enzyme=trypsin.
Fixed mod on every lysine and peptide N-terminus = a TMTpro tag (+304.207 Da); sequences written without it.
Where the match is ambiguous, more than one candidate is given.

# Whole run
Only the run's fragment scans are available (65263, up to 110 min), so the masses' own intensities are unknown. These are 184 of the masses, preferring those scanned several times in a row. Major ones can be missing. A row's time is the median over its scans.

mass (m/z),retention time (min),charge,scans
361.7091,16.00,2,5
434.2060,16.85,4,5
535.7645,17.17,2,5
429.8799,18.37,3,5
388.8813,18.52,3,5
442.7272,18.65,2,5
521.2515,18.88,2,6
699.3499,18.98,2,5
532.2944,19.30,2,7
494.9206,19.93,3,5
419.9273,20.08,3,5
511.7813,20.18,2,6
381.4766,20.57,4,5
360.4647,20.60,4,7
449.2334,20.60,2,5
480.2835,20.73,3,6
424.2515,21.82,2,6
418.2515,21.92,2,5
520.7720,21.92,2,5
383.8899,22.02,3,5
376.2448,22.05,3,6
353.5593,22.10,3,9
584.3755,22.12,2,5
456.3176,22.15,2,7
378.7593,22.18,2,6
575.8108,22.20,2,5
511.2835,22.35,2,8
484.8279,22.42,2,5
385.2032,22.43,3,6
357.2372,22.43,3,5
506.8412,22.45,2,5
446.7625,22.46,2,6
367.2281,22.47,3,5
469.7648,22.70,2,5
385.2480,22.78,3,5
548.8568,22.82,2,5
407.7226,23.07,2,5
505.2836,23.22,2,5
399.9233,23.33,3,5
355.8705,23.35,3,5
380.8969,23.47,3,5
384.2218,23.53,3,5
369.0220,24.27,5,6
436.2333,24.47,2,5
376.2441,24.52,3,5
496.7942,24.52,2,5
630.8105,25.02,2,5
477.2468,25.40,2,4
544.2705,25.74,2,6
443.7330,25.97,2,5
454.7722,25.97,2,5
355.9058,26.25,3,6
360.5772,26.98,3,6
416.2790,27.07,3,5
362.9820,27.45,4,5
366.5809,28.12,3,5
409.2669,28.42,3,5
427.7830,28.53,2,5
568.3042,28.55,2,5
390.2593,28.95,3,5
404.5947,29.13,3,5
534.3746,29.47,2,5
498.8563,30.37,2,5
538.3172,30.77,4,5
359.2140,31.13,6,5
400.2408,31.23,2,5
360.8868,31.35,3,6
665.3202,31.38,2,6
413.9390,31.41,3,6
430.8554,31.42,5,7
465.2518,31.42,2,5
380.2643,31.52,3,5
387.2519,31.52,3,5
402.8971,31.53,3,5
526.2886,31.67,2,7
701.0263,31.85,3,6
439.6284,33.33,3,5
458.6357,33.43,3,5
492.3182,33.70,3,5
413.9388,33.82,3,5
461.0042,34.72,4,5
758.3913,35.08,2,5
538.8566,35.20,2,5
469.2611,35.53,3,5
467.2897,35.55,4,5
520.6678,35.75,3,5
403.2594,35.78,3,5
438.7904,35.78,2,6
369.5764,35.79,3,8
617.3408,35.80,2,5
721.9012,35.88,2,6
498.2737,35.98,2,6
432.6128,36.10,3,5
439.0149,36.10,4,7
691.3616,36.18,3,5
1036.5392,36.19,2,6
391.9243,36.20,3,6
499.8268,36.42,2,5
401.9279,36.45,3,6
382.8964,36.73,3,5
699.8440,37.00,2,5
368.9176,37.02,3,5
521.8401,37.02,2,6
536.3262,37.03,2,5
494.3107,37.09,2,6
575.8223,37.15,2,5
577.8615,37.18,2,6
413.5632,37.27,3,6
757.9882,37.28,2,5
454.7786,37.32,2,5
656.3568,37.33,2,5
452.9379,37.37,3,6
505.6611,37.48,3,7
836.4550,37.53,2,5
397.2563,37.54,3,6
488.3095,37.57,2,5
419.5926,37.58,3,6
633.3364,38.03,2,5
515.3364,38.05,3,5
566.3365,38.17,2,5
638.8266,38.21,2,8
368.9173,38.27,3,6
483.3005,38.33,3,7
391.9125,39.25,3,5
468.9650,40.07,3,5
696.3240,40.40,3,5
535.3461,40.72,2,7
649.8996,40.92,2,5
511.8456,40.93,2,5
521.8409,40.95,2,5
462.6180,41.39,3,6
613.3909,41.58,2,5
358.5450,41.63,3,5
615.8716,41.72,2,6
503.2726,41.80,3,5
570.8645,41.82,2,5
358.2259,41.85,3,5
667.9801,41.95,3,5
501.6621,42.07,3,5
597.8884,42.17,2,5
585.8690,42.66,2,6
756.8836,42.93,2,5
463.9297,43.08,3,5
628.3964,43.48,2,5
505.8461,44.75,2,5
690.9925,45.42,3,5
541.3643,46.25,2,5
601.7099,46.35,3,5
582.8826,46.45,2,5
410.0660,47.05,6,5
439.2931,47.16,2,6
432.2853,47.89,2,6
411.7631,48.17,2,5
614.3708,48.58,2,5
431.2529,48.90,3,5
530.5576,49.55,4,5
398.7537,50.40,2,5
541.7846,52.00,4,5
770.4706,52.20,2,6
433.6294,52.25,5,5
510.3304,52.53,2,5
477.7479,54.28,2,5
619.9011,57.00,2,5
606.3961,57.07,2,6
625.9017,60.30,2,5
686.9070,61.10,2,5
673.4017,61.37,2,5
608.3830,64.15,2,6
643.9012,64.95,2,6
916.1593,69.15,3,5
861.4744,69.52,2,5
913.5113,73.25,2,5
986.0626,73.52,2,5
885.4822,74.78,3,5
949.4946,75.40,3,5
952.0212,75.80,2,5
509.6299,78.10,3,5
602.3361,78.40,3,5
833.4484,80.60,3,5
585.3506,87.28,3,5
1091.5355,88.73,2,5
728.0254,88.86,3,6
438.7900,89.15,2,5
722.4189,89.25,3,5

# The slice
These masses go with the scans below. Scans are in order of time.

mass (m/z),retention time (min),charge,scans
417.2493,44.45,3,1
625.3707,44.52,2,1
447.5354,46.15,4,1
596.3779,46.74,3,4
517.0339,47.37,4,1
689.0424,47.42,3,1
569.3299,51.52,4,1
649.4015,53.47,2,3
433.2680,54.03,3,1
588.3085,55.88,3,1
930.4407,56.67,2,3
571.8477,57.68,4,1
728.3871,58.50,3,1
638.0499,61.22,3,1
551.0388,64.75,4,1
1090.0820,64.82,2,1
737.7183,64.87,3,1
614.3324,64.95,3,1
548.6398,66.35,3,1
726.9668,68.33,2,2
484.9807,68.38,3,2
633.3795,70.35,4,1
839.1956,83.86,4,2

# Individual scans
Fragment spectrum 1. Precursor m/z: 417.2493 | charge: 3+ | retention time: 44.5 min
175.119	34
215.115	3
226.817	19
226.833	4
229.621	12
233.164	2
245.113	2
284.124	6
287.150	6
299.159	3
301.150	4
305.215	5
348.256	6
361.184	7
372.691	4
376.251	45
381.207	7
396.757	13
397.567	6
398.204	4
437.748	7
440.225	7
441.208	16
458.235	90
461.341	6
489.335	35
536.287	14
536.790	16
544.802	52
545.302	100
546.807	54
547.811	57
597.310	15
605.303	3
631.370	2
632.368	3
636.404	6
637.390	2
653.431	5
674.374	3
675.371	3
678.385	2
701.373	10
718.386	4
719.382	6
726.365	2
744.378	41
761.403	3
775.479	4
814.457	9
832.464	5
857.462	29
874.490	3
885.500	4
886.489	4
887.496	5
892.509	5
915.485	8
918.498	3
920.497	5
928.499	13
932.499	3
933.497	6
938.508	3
Call: AIFRPGER
Reliability: high
Assigned peaks: 175.119 = y1; 229.621 = y4(2+); 284.124 = PGE internal; 299.159 = y5-17(2+); 305.215 = tag ion; 348.256 = a1; 361.184 = y3; 372.691 = y6-17(2+); 376.251 = b1; 381.207 = y6(2+); 396.757 = b4(2+); 437.748 = y7(2+); 440.225 = y4-18; 441.208 = y4-17; 458.235 = y4; 461.341 = a2; 489.335 = b2; 597.310 = y5-17; 636.404 = b3; 744.378 = y6-17; 761.403 = y6; 775.479 = b4-17; 857.462 = y7-17; 874.490 = y7

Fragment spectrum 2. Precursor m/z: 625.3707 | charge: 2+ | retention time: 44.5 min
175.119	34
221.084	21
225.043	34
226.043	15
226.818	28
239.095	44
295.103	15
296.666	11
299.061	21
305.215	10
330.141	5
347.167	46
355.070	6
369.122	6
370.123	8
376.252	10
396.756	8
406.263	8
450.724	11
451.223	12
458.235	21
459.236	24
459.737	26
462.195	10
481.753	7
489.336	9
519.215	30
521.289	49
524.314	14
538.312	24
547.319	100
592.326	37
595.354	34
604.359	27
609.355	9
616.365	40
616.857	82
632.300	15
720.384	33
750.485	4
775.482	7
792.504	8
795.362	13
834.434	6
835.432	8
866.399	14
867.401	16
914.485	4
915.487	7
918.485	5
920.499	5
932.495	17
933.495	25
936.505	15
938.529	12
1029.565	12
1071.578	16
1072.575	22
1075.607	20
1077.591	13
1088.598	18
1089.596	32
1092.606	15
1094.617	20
The same neutral mass as scan 1, at another charge and at about the same time. Shared peaks include scan 1's b1, b2, b4(2+), y1 and y4.
Call: AIFRPGER
Reliability: medium
Assigned peaks: 175.119 = y1; 305.215 = tag ion; 376.252 = b1; 396.756 = b4(2+); 458.235 = y4; 489.336 = b2; 538.312 = b7(2+); 616.365 = prec-18(2+); 616.857 = prec-17(2+); 775.482 = b4-17; 792.504 = b4; 1075.607 = b7

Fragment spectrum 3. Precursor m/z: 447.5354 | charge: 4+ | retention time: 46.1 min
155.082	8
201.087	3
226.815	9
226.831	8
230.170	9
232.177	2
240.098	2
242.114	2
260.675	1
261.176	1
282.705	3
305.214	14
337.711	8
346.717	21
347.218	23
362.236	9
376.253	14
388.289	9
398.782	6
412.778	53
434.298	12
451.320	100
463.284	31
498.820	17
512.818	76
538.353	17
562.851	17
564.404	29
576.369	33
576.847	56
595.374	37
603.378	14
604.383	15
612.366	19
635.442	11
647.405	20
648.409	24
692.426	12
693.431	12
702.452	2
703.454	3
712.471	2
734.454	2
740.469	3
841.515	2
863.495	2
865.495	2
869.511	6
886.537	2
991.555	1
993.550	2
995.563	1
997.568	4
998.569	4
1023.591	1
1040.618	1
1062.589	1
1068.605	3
Call: SKAEQALK
Reliability: high
Assigned peaks: 201.087 = AE internal; 282.705 = y2(2+); 305.214 = tag ion; 412.778 = b2(2+); 434.298 = y1-17; 451.320 = y1; 512.818 = b4(2+); 564.404 = y2; 576.847 = b5(2+); 612.366 = b6(2+); 635.442 = y3

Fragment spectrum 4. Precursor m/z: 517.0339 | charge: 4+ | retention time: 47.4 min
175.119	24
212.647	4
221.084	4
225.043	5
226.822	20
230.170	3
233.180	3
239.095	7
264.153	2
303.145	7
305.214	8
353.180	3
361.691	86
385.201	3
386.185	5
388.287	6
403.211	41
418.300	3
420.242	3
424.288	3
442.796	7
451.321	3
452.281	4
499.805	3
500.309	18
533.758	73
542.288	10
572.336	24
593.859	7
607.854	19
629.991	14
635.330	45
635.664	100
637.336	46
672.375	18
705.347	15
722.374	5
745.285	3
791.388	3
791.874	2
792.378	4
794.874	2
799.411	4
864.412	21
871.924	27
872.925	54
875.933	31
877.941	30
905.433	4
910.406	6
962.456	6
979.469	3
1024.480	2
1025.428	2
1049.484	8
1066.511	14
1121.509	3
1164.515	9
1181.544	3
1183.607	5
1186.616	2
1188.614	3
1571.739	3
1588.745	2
Call: FKDSGAEYRPMR
Reliability: high
Assigned peaks: 175.119 = y1; 305.214 = tag ion; 353.180 = y5-17(2+); 361.691 = y5(2+); 385.201 = y3-18; 386.185 = y3-17; 403.211 = y3; 424.288 = a1; 442.796 = b2(2+); 452.281 = b1; 500.309 = b3(2+); 533.758 = y9(2+); 542.288 = y4-17; 572.336 = b5(2+); 607.854 = b6(2+); 672.375 = b7(2+); 705.347 = y5-17; 722.374 = y5; 905.433 = y7-17; 962.456 = y8-17; 979.469 = y8; 1049.484 = y9-17; 1066.511 = y9; 1164.515 = y10-17; 1181.544 = y10

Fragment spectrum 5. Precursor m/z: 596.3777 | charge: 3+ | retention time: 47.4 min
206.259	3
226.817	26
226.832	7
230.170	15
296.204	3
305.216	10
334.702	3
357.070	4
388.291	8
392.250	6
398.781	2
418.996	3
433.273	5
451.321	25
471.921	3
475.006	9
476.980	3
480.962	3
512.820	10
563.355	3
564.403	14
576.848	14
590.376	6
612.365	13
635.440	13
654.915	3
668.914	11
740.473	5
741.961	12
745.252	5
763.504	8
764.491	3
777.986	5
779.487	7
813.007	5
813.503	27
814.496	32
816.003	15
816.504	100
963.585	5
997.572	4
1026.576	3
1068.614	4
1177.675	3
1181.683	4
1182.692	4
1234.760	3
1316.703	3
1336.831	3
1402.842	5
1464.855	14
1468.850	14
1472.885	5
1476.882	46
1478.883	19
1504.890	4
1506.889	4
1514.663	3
The same neutral mass as scan 3, at another charge. Recurring here: scan 3's b4(2+), b5(2+), b6(2+), y1, y2 and y3.
Call: SKAEQALK
Reliability: high
Assigned peaks: 305.216 = tag ion; 392.250 = b1; 451.321 = y1; 512.820 = b4(2+); 564.403 = y2; 576.848 = b5(2+); 590.376 = prec-18(3+); 612.365 = b6(2+); 635.440 = y3; 668.914 = b7(2+); 763.504 = y4; 963.585 = y6; 1336.831 = b7

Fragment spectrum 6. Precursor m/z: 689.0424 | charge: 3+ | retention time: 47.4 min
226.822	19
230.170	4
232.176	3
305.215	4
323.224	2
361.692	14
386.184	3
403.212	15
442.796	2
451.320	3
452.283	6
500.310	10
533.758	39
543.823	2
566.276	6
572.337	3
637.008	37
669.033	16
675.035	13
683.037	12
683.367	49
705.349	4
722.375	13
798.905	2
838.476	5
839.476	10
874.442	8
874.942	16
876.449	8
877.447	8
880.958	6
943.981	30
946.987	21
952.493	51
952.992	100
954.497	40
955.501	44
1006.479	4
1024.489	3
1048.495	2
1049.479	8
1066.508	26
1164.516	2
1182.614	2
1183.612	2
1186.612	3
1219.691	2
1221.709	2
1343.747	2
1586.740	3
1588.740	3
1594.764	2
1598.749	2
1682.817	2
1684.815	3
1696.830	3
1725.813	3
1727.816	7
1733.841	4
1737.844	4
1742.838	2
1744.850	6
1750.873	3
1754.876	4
The same neutral mass as scan 4, in a different charge state and at about the same time. Recurring here: scan 4's b2(2+), b3(2+), b5(2+), y3, y5, y5(2+), y9 and y9(2+).
Call: FKDSGAEYRPMR
Reliability: high
Assigned peaks: 305.215 = tag ion; 361.692 = y5(2+); 386.184 = y3-17; 403.212 = y3; 442.796 = b2(2+); 452.283 = b1; 500.310 = b3(2+); 533.758 = y9(2+); 543.823 = b4(2+); 572.337 = b5(2+); 683.037 = prec-18(3+); 683.367 = prec-17(3+); 705.349 = y5-17; 722.375 = y5; 798.905 = y11-17(2+); 1048.495 = y9-18; 1049.479 = y9-17; 1066.508 = y9; 1164.516 = y10-17; 1343.747 = b7

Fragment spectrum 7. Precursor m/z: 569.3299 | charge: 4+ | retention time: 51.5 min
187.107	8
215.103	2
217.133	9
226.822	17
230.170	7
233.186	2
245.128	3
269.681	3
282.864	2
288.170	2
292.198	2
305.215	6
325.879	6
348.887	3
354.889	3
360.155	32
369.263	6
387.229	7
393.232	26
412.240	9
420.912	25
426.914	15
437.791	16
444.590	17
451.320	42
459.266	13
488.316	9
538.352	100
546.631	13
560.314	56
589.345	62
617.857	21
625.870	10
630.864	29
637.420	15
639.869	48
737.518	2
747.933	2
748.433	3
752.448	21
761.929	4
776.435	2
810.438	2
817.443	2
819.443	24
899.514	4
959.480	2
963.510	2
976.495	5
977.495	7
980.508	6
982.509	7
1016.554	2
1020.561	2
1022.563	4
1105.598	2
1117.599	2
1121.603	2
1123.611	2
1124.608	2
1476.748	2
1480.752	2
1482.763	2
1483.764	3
Call: KHTSDTPFDVSK
Reliability: high
Assigned peaks: 187.107 = VS internal; 215.103 = DV internal; 217.133 = PF-28 internal; 245.128 = PF internal; 269.681 = y2(2+); 292.198 = b2(3+); 305.215 = tag ion; 325.879 = b3(3+); 354.889 = b4(3+); 360.155 = PFD internal; 369.263 = b1(2+); 393.232 = b5(3+); 426.914 = b6(3+); 437.791 = b2(2+); 451.320 = y1; 459.266 = b7(3+); 488.316 = b3(2+); 538.352 = y2; 546.631 = b9(3+); 589.345 = b5(2+); 630.864 = b6-18(2+); 637.420 = y3; 639.869 = b6(2+); 737.518 = b1; 752.448 = y4; 761.929 = b8(2+); 810.438 = b9-18(2+); 819.443 = b9(2+); 899.514 = y5

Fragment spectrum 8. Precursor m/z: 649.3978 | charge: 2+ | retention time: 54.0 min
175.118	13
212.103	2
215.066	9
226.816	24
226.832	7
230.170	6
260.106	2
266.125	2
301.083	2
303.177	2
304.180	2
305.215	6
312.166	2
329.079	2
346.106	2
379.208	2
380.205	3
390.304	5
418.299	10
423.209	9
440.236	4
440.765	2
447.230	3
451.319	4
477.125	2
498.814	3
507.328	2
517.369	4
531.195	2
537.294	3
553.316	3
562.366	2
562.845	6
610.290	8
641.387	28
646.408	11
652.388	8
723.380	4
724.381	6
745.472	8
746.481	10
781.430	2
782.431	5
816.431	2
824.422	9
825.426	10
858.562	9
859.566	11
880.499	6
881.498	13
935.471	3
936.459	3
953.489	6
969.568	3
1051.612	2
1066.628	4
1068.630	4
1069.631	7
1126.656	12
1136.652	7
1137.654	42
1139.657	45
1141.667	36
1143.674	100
Call: LVEVIHQR
Reliability: high
Assigned peaks: 175.118 = y1; 303.177 = y2; 305.215 = tag ion; 390.304 = a1; 418.299 = b1; 423.209 = y3-17; 440.236 = y3; 517.369 = b2; 553.316 = y4; 646.408 = b3; 652.388 = y5; 745.472 = b4; 781.430 = y6; 858.562 = b5; 880.499 = y7

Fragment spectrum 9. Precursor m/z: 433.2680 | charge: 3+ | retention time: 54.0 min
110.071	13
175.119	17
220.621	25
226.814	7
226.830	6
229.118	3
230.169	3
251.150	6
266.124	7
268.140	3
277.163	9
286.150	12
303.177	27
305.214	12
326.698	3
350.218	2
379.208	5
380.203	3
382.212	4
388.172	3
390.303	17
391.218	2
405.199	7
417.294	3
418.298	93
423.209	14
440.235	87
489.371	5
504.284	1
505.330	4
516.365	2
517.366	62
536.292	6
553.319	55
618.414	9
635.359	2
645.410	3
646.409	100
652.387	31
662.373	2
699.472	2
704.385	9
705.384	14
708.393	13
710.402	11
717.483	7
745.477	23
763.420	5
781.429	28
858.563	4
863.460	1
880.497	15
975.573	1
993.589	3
The same neutral mass as scan 8, in a different charge state and at about the same time. Shared peaks include that scan's b5, y1, y2, y3, y4, y5, y6 and y7.
Call: LVEVIHQR
Reliability: high
Assigned peaks: 110.071 = Imm-H; 175.119 = y1; 220.621 = y3(2+); 229.118 = VE internal; 251.150 = IH internal; 266.124 = HQ internal; 277.163 = y4(2+); 286.150 = y2-17; 303.177 = y2; 305.214 = tag ion; 326.698 = y5(2+); 350.218 = VIH internal; 379.208 = IHQ internal; 382.212 = y6-18(2+); 390.303 = a1; 391.218 = y6(2+); 418.298 = b1; 423.209 = y3-17; 440.235 = y3; 489.371 = a2; 517.366 = b2; 536.292 = y4-17; 553.319 = y4; 618.414 = a3; 635.359 = y5-17; 646.409 = b3; 652.387 = y5; 717.483 = a4; 745.477 = b4; 763.420 = y6-18; 781.429 = y6; 858.563 = b5; 880.497 = y7

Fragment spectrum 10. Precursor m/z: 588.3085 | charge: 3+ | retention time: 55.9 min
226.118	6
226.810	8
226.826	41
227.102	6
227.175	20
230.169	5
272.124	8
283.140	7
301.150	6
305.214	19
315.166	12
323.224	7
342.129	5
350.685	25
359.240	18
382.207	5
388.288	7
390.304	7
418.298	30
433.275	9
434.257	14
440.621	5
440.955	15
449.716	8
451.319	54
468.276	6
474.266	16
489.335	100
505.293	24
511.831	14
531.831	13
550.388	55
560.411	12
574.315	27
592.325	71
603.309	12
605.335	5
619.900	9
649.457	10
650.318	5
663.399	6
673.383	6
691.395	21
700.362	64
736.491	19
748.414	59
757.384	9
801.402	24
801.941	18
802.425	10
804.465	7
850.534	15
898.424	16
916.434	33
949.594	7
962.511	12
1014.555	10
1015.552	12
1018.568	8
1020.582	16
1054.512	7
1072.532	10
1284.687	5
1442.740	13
Call: EASVGVDTPEDLAR
Reliability: high
Assigned peaks: 227.102 = PE internal; 272.124 = GVD internal; 305.214 = tag ion; 315.166 = ASVG internal; 342.129 = PED internal; 350.685 = y6(2+); 359.240 = y3; 434.257 = b1; 449.716 = y8-18(2+); 474.266 = y4; 505.293 = b2; 574.315 = b3-18; 592.325 = b3; 603.309 = y5; 663.399 = a4; 673.383 = b4-18; 691.395 = b4; 700.362 = y6; 748.414 = b5; 801.402 = y7; 898.424 = y8-18; 916.434 = y8; 962.511 = b7; 1054.512 = y10-18; 1072.532 = y10

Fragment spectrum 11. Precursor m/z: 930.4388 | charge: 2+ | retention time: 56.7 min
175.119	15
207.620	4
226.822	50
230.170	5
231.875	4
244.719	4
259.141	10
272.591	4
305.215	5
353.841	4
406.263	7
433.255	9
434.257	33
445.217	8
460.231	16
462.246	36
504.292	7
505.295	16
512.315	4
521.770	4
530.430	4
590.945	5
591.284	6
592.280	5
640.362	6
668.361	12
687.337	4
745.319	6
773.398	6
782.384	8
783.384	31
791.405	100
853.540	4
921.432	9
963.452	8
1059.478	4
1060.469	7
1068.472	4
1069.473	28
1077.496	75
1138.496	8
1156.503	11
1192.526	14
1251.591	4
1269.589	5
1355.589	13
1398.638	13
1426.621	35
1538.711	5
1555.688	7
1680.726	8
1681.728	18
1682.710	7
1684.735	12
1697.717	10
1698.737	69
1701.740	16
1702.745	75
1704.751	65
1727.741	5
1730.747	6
Call: EAYDNGDSIEWTR
Reliability: high
Assigned peaks: 175.119 = y1; 259.141 = y2-17; 305.215 = tag ion; 406.263 = a1; 434.257 = b1; 445.217 = y3-17; 462.246 = y3; 505.295 = b2; 591.284 = y4; 640.362 = a3; 668.361 = b3; 773.398 = y6-18; 783.384 = b4; 791.405 = y6; 921.432 = prec-18(2+); 963.452 = y8; 1059.478 = y9-18; 1060.469 = y9-17; 1069.473 = b7; 1077.496 = y9; 1138.496 = b8-18; 1156.503 = b8; 1192.526 = y10; 1251.591 = b9-18; 1269.589 = b9; 1355.589 = y11; 1398.638 = b10; 1426.621 = y12

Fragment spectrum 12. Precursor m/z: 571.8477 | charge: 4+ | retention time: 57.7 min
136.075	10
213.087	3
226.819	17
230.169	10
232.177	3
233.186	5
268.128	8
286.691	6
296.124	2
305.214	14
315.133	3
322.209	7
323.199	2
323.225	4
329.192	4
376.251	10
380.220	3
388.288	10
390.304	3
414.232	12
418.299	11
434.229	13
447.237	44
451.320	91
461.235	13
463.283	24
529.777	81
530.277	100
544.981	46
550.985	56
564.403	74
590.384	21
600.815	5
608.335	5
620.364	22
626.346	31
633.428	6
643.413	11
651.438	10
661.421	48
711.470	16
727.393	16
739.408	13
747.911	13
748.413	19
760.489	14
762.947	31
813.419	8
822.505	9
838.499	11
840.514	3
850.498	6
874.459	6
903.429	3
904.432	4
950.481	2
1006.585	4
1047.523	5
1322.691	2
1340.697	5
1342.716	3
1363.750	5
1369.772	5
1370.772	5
Call: IATAVPDKNDTVK
Reliability: high
Assigned peaks: 305.214 = tag ion; 390.304 = a1; 418.299 = b1; 451.320 = y1; 590.384 = b3; 633.428 = y3-18; 643.413 = b4-18; 651.438 = y3; 661.421 = b4; 760.489 = b5; 762.947 = y8(2+); 874.459 = PDKND internal

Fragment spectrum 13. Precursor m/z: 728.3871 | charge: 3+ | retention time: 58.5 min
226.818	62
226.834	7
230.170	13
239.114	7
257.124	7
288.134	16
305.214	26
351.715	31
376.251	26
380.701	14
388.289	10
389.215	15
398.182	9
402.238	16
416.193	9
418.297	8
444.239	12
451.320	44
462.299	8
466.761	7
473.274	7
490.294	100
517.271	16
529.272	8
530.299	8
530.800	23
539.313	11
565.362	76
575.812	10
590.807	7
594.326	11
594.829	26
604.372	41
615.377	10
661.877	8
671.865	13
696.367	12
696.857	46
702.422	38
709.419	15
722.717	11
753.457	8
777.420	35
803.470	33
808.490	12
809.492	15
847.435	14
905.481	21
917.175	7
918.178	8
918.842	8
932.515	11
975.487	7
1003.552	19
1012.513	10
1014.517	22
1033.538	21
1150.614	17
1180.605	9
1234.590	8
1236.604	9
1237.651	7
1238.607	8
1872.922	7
Call: ANPW[Trp->Kynurenin]QQFAETHNK
Reliability: fairly high
Assigned peaks: 239.114 = TH internal; 257.124 = QQ internal; 288.134 = PW[Trp->Kynurenin] internal; 305.214 = tag ion; 351.715 = y3(2+); 376.251 = b1; 402.238 = y4(2+); 416.193 = PW[Trp->Kynurenin]Q internal; 451.320 = y1; 462.299 = a2; 466.761 = y5(2+); 490.294 = b2; 565.362 = y2; 575.812 = y7(2+); 702.422 = y3; 722.717 = prec-17(3+); 777.420 = b4; 803.470 = y4; 847.435 = y11(2+); 905.481 = b5; 932.515 = y5; 1003.552 = y6; 1033.538 = b6; 1150.614 = y7; 1180.605 = b7

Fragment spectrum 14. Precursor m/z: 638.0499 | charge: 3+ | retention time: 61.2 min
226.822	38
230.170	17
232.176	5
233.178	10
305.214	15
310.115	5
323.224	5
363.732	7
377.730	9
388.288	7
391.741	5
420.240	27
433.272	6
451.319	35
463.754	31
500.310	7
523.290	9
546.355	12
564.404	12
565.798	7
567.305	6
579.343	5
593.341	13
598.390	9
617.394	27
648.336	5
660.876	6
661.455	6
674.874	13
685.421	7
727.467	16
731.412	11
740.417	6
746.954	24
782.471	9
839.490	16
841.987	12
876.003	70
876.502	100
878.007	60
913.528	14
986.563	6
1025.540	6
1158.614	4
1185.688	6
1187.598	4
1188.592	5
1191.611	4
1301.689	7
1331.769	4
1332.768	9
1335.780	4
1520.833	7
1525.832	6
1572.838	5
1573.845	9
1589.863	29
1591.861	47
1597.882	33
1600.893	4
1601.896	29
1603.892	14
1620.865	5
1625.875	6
Call: DFKGEYLK
Reliability: high
Assigned peaks: 305.214 = tag ion; 420.240 = b1; 451.319 = y1; 500.310 = b3(2+); 564.404 = y2; 567.305 = b2; 593.341 = b5(2+); 674.874 = b6(2+); 727.467 = y3; 731.412 = b7(2+); 746.954 = y7(2+); 839.490 = y4-17; 913.528 = y5; 1185.688 = b5
Looks chimeric with: QLAHGDFGPSFK, charge 3, m/z 638.03; its peaks: 546.355 = b2; 598.390 = y2; 617.394 = b3; 685.421 = y3; 782.471 = y4; 986.563 = y6; 1158.614 = y8

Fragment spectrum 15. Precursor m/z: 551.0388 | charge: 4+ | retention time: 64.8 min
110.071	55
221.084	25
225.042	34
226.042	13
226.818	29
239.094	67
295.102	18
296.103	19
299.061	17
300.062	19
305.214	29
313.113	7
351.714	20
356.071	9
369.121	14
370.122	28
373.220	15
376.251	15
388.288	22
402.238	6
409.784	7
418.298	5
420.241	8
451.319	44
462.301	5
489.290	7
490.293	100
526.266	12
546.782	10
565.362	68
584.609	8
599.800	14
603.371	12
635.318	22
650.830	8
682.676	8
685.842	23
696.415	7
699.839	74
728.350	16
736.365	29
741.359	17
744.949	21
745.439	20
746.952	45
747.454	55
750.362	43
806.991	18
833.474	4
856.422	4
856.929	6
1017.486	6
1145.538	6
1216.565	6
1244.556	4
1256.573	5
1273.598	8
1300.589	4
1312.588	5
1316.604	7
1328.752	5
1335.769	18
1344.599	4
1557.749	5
Against scan 13, the neutral mass is about 17.99 Da heavier. The peaks in common include scan 13's b1, b2, y1, y2, y3(2+) and y4(2+). Shifted by that mass, divided by the ion's charge: scan 13's y11(2+) to 856.422.
Call: ANPWQQFAETHNK plus a sodium ion in place of a proton (+21.982 Da), site not determined
Reliability: fairly high
Assigned peaks: 110.071 = Imm-H; 305.214 = tag ion; 351.714 = y3(2+); 376.251 = b1; 402.238 = y4(2+); 451.319 = y1; 462.301 = a2; 490.293 = b2; 546.782 = prec-17(4+); 565.362 = y2; 650.830 = y8(2+); 856.422 = y11(2+); 856.929 = y11(2+) M+1

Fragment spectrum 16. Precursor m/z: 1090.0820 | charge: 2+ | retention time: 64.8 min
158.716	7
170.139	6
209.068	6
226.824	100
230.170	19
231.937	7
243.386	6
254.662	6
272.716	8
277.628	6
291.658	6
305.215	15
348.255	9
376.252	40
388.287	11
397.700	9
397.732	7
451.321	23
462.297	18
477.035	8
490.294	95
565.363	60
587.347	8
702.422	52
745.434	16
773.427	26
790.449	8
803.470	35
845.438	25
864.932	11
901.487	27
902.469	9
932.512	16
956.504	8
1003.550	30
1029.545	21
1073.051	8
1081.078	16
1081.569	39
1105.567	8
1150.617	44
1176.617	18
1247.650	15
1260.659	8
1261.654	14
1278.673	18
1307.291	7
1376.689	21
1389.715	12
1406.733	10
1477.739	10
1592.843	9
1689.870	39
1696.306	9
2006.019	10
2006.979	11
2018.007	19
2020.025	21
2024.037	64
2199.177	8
Compared with scan 13, the neutral mass is about 3.99 Da lighter. Recurring here: that scan's b2, y1, y2, y3, y4, y5, y6 and y7. Shifted by that mass, divided by the ion's charge: scan 13's b4 to 773.427, b5 to 901.487, b6 to 1029.545, b7 to 1176.617, y11(2+) to 845.438.
Call: ANPWQQFAETHNK
Reliability: high
Assigned peaks: 305.215 = tag ion; 348.255 = a1; 376.252 = b1; 451.321 = y1; 462.297 = a2; 490.294 = b2; 565.363 = y2; 587.347 = b3; 702.422 = y3; 745.434 = a4; 773.427 = b4; 803.470 = y4; 845.438 = y11(2+); 864.932 = b12(2+); 901.487 = b5; 932.512 = y5; 1003.550 = y6; 1029.545 = b6; 1081.078 = prec-18(2+); 1081.569 = prec-17(2+); 1150.617 = y7; 1176.617 = b7; 1247.650 = b8; 1260.659 = y8-18; 1261.654 = y8-17; 1278.673 = y8; 1376.689 = b9; 1389.715 = y9-17; 1406.733 = y9; 1477.739 = b10; 1689.870 = y11

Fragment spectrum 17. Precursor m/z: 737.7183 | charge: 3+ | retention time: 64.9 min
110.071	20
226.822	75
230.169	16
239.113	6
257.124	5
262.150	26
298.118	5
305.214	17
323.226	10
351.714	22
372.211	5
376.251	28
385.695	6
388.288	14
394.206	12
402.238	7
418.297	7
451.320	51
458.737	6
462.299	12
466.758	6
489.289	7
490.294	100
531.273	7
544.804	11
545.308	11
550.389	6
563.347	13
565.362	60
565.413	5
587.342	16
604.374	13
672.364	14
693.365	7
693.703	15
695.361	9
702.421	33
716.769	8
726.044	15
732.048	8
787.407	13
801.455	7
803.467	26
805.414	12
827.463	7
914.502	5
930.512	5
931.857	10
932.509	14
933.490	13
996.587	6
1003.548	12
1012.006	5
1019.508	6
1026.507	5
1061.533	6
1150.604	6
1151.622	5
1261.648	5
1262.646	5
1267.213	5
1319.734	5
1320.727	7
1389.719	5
Relative to scan 16, this peptide measures about 31.98 Da heavier. Recurring here: scan 16's b2, b3, y1, y2, y3, y4, y5 and y6. Shifted by that mass: scan 16's b4 to 805.414, b6 to 1061.533.
Call: ANPW[Dioxidation]QQFAETHNK
Reliability: fairly high
Assigned peaks: 110.071 = Imm-H; 239.113 = TH internal; 257.124 = QQ internal; 305.214 = tag ion; 351.714 = y3(2+); 376.251 = b1; 402.238 = y4(2+); 451.320 = y1; 462.299 = a2; 466.758 = y5(2+); 490.294 = b2; 565.362 = y2; 587.342 = b3; 695.361 = y9-17(2+); 702.421 = y3; 732.048 = prec-17(3+); 787.407 = b4-18; 803.467 = y4; 805.414 = b4; 914.502 = y5-18; 932.509 = y5; 1003.548 = y6; 1061.533 = b6

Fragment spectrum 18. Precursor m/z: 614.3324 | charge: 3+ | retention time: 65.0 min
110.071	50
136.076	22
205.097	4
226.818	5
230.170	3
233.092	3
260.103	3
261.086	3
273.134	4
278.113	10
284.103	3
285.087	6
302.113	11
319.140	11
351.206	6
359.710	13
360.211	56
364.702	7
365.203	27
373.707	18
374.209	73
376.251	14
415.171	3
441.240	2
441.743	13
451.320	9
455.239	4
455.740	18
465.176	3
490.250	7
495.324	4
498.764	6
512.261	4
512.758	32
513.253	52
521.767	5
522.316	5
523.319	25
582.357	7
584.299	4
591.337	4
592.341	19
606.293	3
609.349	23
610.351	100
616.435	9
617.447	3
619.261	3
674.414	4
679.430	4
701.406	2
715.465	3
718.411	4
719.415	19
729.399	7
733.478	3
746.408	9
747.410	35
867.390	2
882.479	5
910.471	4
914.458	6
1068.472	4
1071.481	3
Call: no peptide assigned

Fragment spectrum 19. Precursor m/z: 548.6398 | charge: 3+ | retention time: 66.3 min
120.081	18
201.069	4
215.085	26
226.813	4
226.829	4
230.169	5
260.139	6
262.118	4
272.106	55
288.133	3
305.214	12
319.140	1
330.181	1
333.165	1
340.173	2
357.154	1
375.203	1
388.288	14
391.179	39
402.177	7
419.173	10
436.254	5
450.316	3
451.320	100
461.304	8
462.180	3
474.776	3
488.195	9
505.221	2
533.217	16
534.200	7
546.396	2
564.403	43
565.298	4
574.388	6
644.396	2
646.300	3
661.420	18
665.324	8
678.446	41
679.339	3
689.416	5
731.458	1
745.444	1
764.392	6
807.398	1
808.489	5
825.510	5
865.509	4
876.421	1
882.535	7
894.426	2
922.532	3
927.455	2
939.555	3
Call: MENQSWLK
Reliability: high
Assigned peaks: 305.214 = tag ion; 402.177 = QSW internal; 436.254 = b1; 451.320 = y1; 474.776 = y5-17(2+); 546.396 = y2-18; 564.403 = y2; 565.298 = b2; 679.339 = b3; 807.398 = b4; 876.421 = b5-18; 894.426 = b5

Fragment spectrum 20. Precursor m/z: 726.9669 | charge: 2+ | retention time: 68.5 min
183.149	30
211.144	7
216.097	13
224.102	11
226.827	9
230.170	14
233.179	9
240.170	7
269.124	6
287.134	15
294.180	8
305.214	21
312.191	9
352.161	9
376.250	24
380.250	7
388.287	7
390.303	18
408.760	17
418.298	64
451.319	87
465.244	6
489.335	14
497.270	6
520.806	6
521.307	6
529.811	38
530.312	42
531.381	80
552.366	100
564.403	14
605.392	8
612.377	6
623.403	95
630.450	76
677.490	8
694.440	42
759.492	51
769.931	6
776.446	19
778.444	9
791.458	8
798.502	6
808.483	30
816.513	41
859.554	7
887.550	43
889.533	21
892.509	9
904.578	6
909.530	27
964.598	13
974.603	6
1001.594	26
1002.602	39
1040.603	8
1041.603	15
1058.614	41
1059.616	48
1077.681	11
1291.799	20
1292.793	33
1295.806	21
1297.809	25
Call: AIGTEILK
Reliability: high
Assigned peaks: 305.214 = tag ion; 376.250 = b1; 451.319 = y1; 489.335 = b2; 564.403 = y2; 677.490 = y3; 776.446 = b5; 889.533 = b6; 964.598 = y6; 1077.681 = y7
Looks chimeric with: IIVEGANGPITNAATK, charge 3, m/z 726.43; its peaks: 531.381 = b2; 552.366 = y2; 623.403 = y3; 630.450 = b3; 694.440 = y4; 759.492 = b4; 808.483 = y5; 816.513 = b5; 887.550 = b6; 909.530 = y6; 1001.594 = b7; 1058.614 = b8

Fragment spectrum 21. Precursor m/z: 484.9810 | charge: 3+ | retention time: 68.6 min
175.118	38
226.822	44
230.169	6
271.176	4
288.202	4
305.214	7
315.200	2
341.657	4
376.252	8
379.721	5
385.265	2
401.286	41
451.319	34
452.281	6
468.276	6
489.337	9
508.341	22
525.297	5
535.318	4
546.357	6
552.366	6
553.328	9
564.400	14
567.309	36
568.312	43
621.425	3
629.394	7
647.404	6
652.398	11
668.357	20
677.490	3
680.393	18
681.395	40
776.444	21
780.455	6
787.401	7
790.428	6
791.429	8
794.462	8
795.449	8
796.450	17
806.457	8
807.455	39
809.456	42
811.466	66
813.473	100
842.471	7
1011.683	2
The same neutral mass as scan 20, in a different charge state and at about the same time. Shared peaks include scan 20's b1, b2, b5, y1, y2 and y3.
Call: AIGTEILK
Reliability: fairly high
Assigned peaks: 305.214 = tag ion; 376.252 = b1; 451.319 = y1; 489.337 = b2; 546.357 = b3; 564.400 = y2; 629.394 = b4-18; 647.404 = b4; 677.490 = y3; 776.444 = b5

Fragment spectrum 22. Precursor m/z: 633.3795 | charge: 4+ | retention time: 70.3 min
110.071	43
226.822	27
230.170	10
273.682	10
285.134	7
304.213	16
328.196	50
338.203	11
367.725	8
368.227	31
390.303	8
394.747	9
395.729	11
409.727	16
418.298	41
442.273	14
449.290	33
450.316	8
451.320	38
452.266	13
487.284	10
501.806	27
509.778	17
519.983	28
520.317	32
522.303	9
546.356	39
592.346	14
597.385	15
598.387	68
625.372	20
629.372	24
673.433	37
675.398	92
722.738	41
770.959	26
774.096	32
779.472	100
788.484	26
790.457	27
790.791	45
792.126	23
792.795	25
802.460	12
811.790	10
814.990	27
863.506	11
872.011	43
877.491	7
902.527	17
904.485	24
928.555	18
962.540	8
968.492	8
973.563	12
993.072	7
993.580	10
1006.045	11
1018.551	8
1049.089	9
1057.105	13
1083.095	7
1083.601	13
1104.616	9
Call: LQELNAPDIIIRNEKR
Reliability: high
Assigned peaks: 304.213 = y2(2+); 390.303 = a1; 418.298 = b1; 449.290 = y8(3+); 519.983 = y10(3+); 520.317 = y10(3+) M+1; 546.356 = b2; 673.433 = y8(2+); 675.398 = b3; 770.959 = y10-17(2+); 779.472 = y10(2+); 788.484 = b4; 814.990 = y11(2+); 863.506 = y12-17(2+); 872.011 = y12(2+); 902.527 = b5; 928.555 = y13(2+); 962.540 = b14(2+); 973.563 = b6; 993.072 = y14(2+); 993.580 = y14(2+) M+1; 1057.105 = y15(2+)

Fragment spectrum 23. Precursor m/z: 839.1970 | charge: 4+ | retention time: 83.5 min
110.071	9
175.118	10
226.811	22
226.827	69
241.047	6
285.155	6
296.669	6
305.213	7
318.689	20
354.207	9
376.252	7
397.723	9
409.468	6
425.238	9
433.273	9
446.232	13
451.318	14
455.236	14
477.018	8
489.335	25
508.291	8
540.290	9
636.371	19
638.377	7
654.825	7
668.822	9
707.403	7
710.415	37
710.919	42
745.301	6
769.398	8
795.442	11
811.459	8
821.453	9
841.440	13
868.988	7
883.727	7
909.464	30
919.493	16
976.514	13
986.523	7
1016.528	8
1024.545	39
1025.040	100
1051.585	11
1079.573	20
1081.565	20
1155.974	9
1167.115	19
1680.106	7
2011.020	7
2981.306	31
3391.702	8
Call: AIM[Oxidation]ASDLGLNPNSAGSDIRVPLPPLTEER
Reliability: fairly high
Assigned peaks: 175.118 = y1; 285.155 = GLN internal; 305.213 = tag ion; 376.252 = b1; 489.335 = b2; 636.371 = b3; 707.403 = b4; 710.415 = y12(2+); 710.919 = y12(2+) M+1; 811.459 = y14(2+); 841.440 = y7; 909.464 = b6; 1024.545 = y19(2+); 1051.585 = y9; 1079.573 = b8; 1081.565 = y20(2+)

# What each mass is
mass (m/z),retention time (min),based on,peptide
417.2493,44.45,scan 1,AIFRPGER
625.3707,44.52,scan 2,AIFRPGER (uncertain)
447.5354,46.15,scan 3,SKAEQALK
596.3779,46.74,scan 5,SKAEQALK
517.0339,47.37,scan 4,FKDSGAEYRPMR
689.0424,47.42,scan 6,FKDSGAEYRPMR
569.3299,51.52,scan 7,KHTSDTPFDVSK
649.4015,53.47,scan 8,LVEVIHQR
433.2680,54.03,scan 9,LVEVIHQR
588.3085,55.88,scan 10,EASVGVDTPEDLAR
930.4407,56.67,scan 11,EAYDNGDSIEWTR
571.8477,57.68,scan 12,IATAVPDKNDTVK
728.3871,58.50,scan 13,ANPW[Trp->Kynurenin]QQFAETHNK
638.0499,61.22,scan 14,DFKGEYLK
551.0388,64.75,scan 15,"ANPWQQFAETHNK plus a sodium ion in place of a proton (+21.982 Da), site not determined"
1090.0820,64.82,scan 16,ANPWQQFAETHNK
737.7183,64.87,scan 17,ANPW[Dioxidation]QQFAETHNK
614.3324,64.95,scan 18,unassigned
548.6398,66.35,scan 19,MENQSWLK
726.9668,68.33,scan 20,AIGTEILK
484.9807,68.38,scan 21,AIGTEILK
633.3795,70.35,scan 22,LQELNAPDIIIRNEKR
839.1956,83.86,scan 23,AIM[Oxidation]ASDLGLNPNSAGSDIRVPLPPLTEER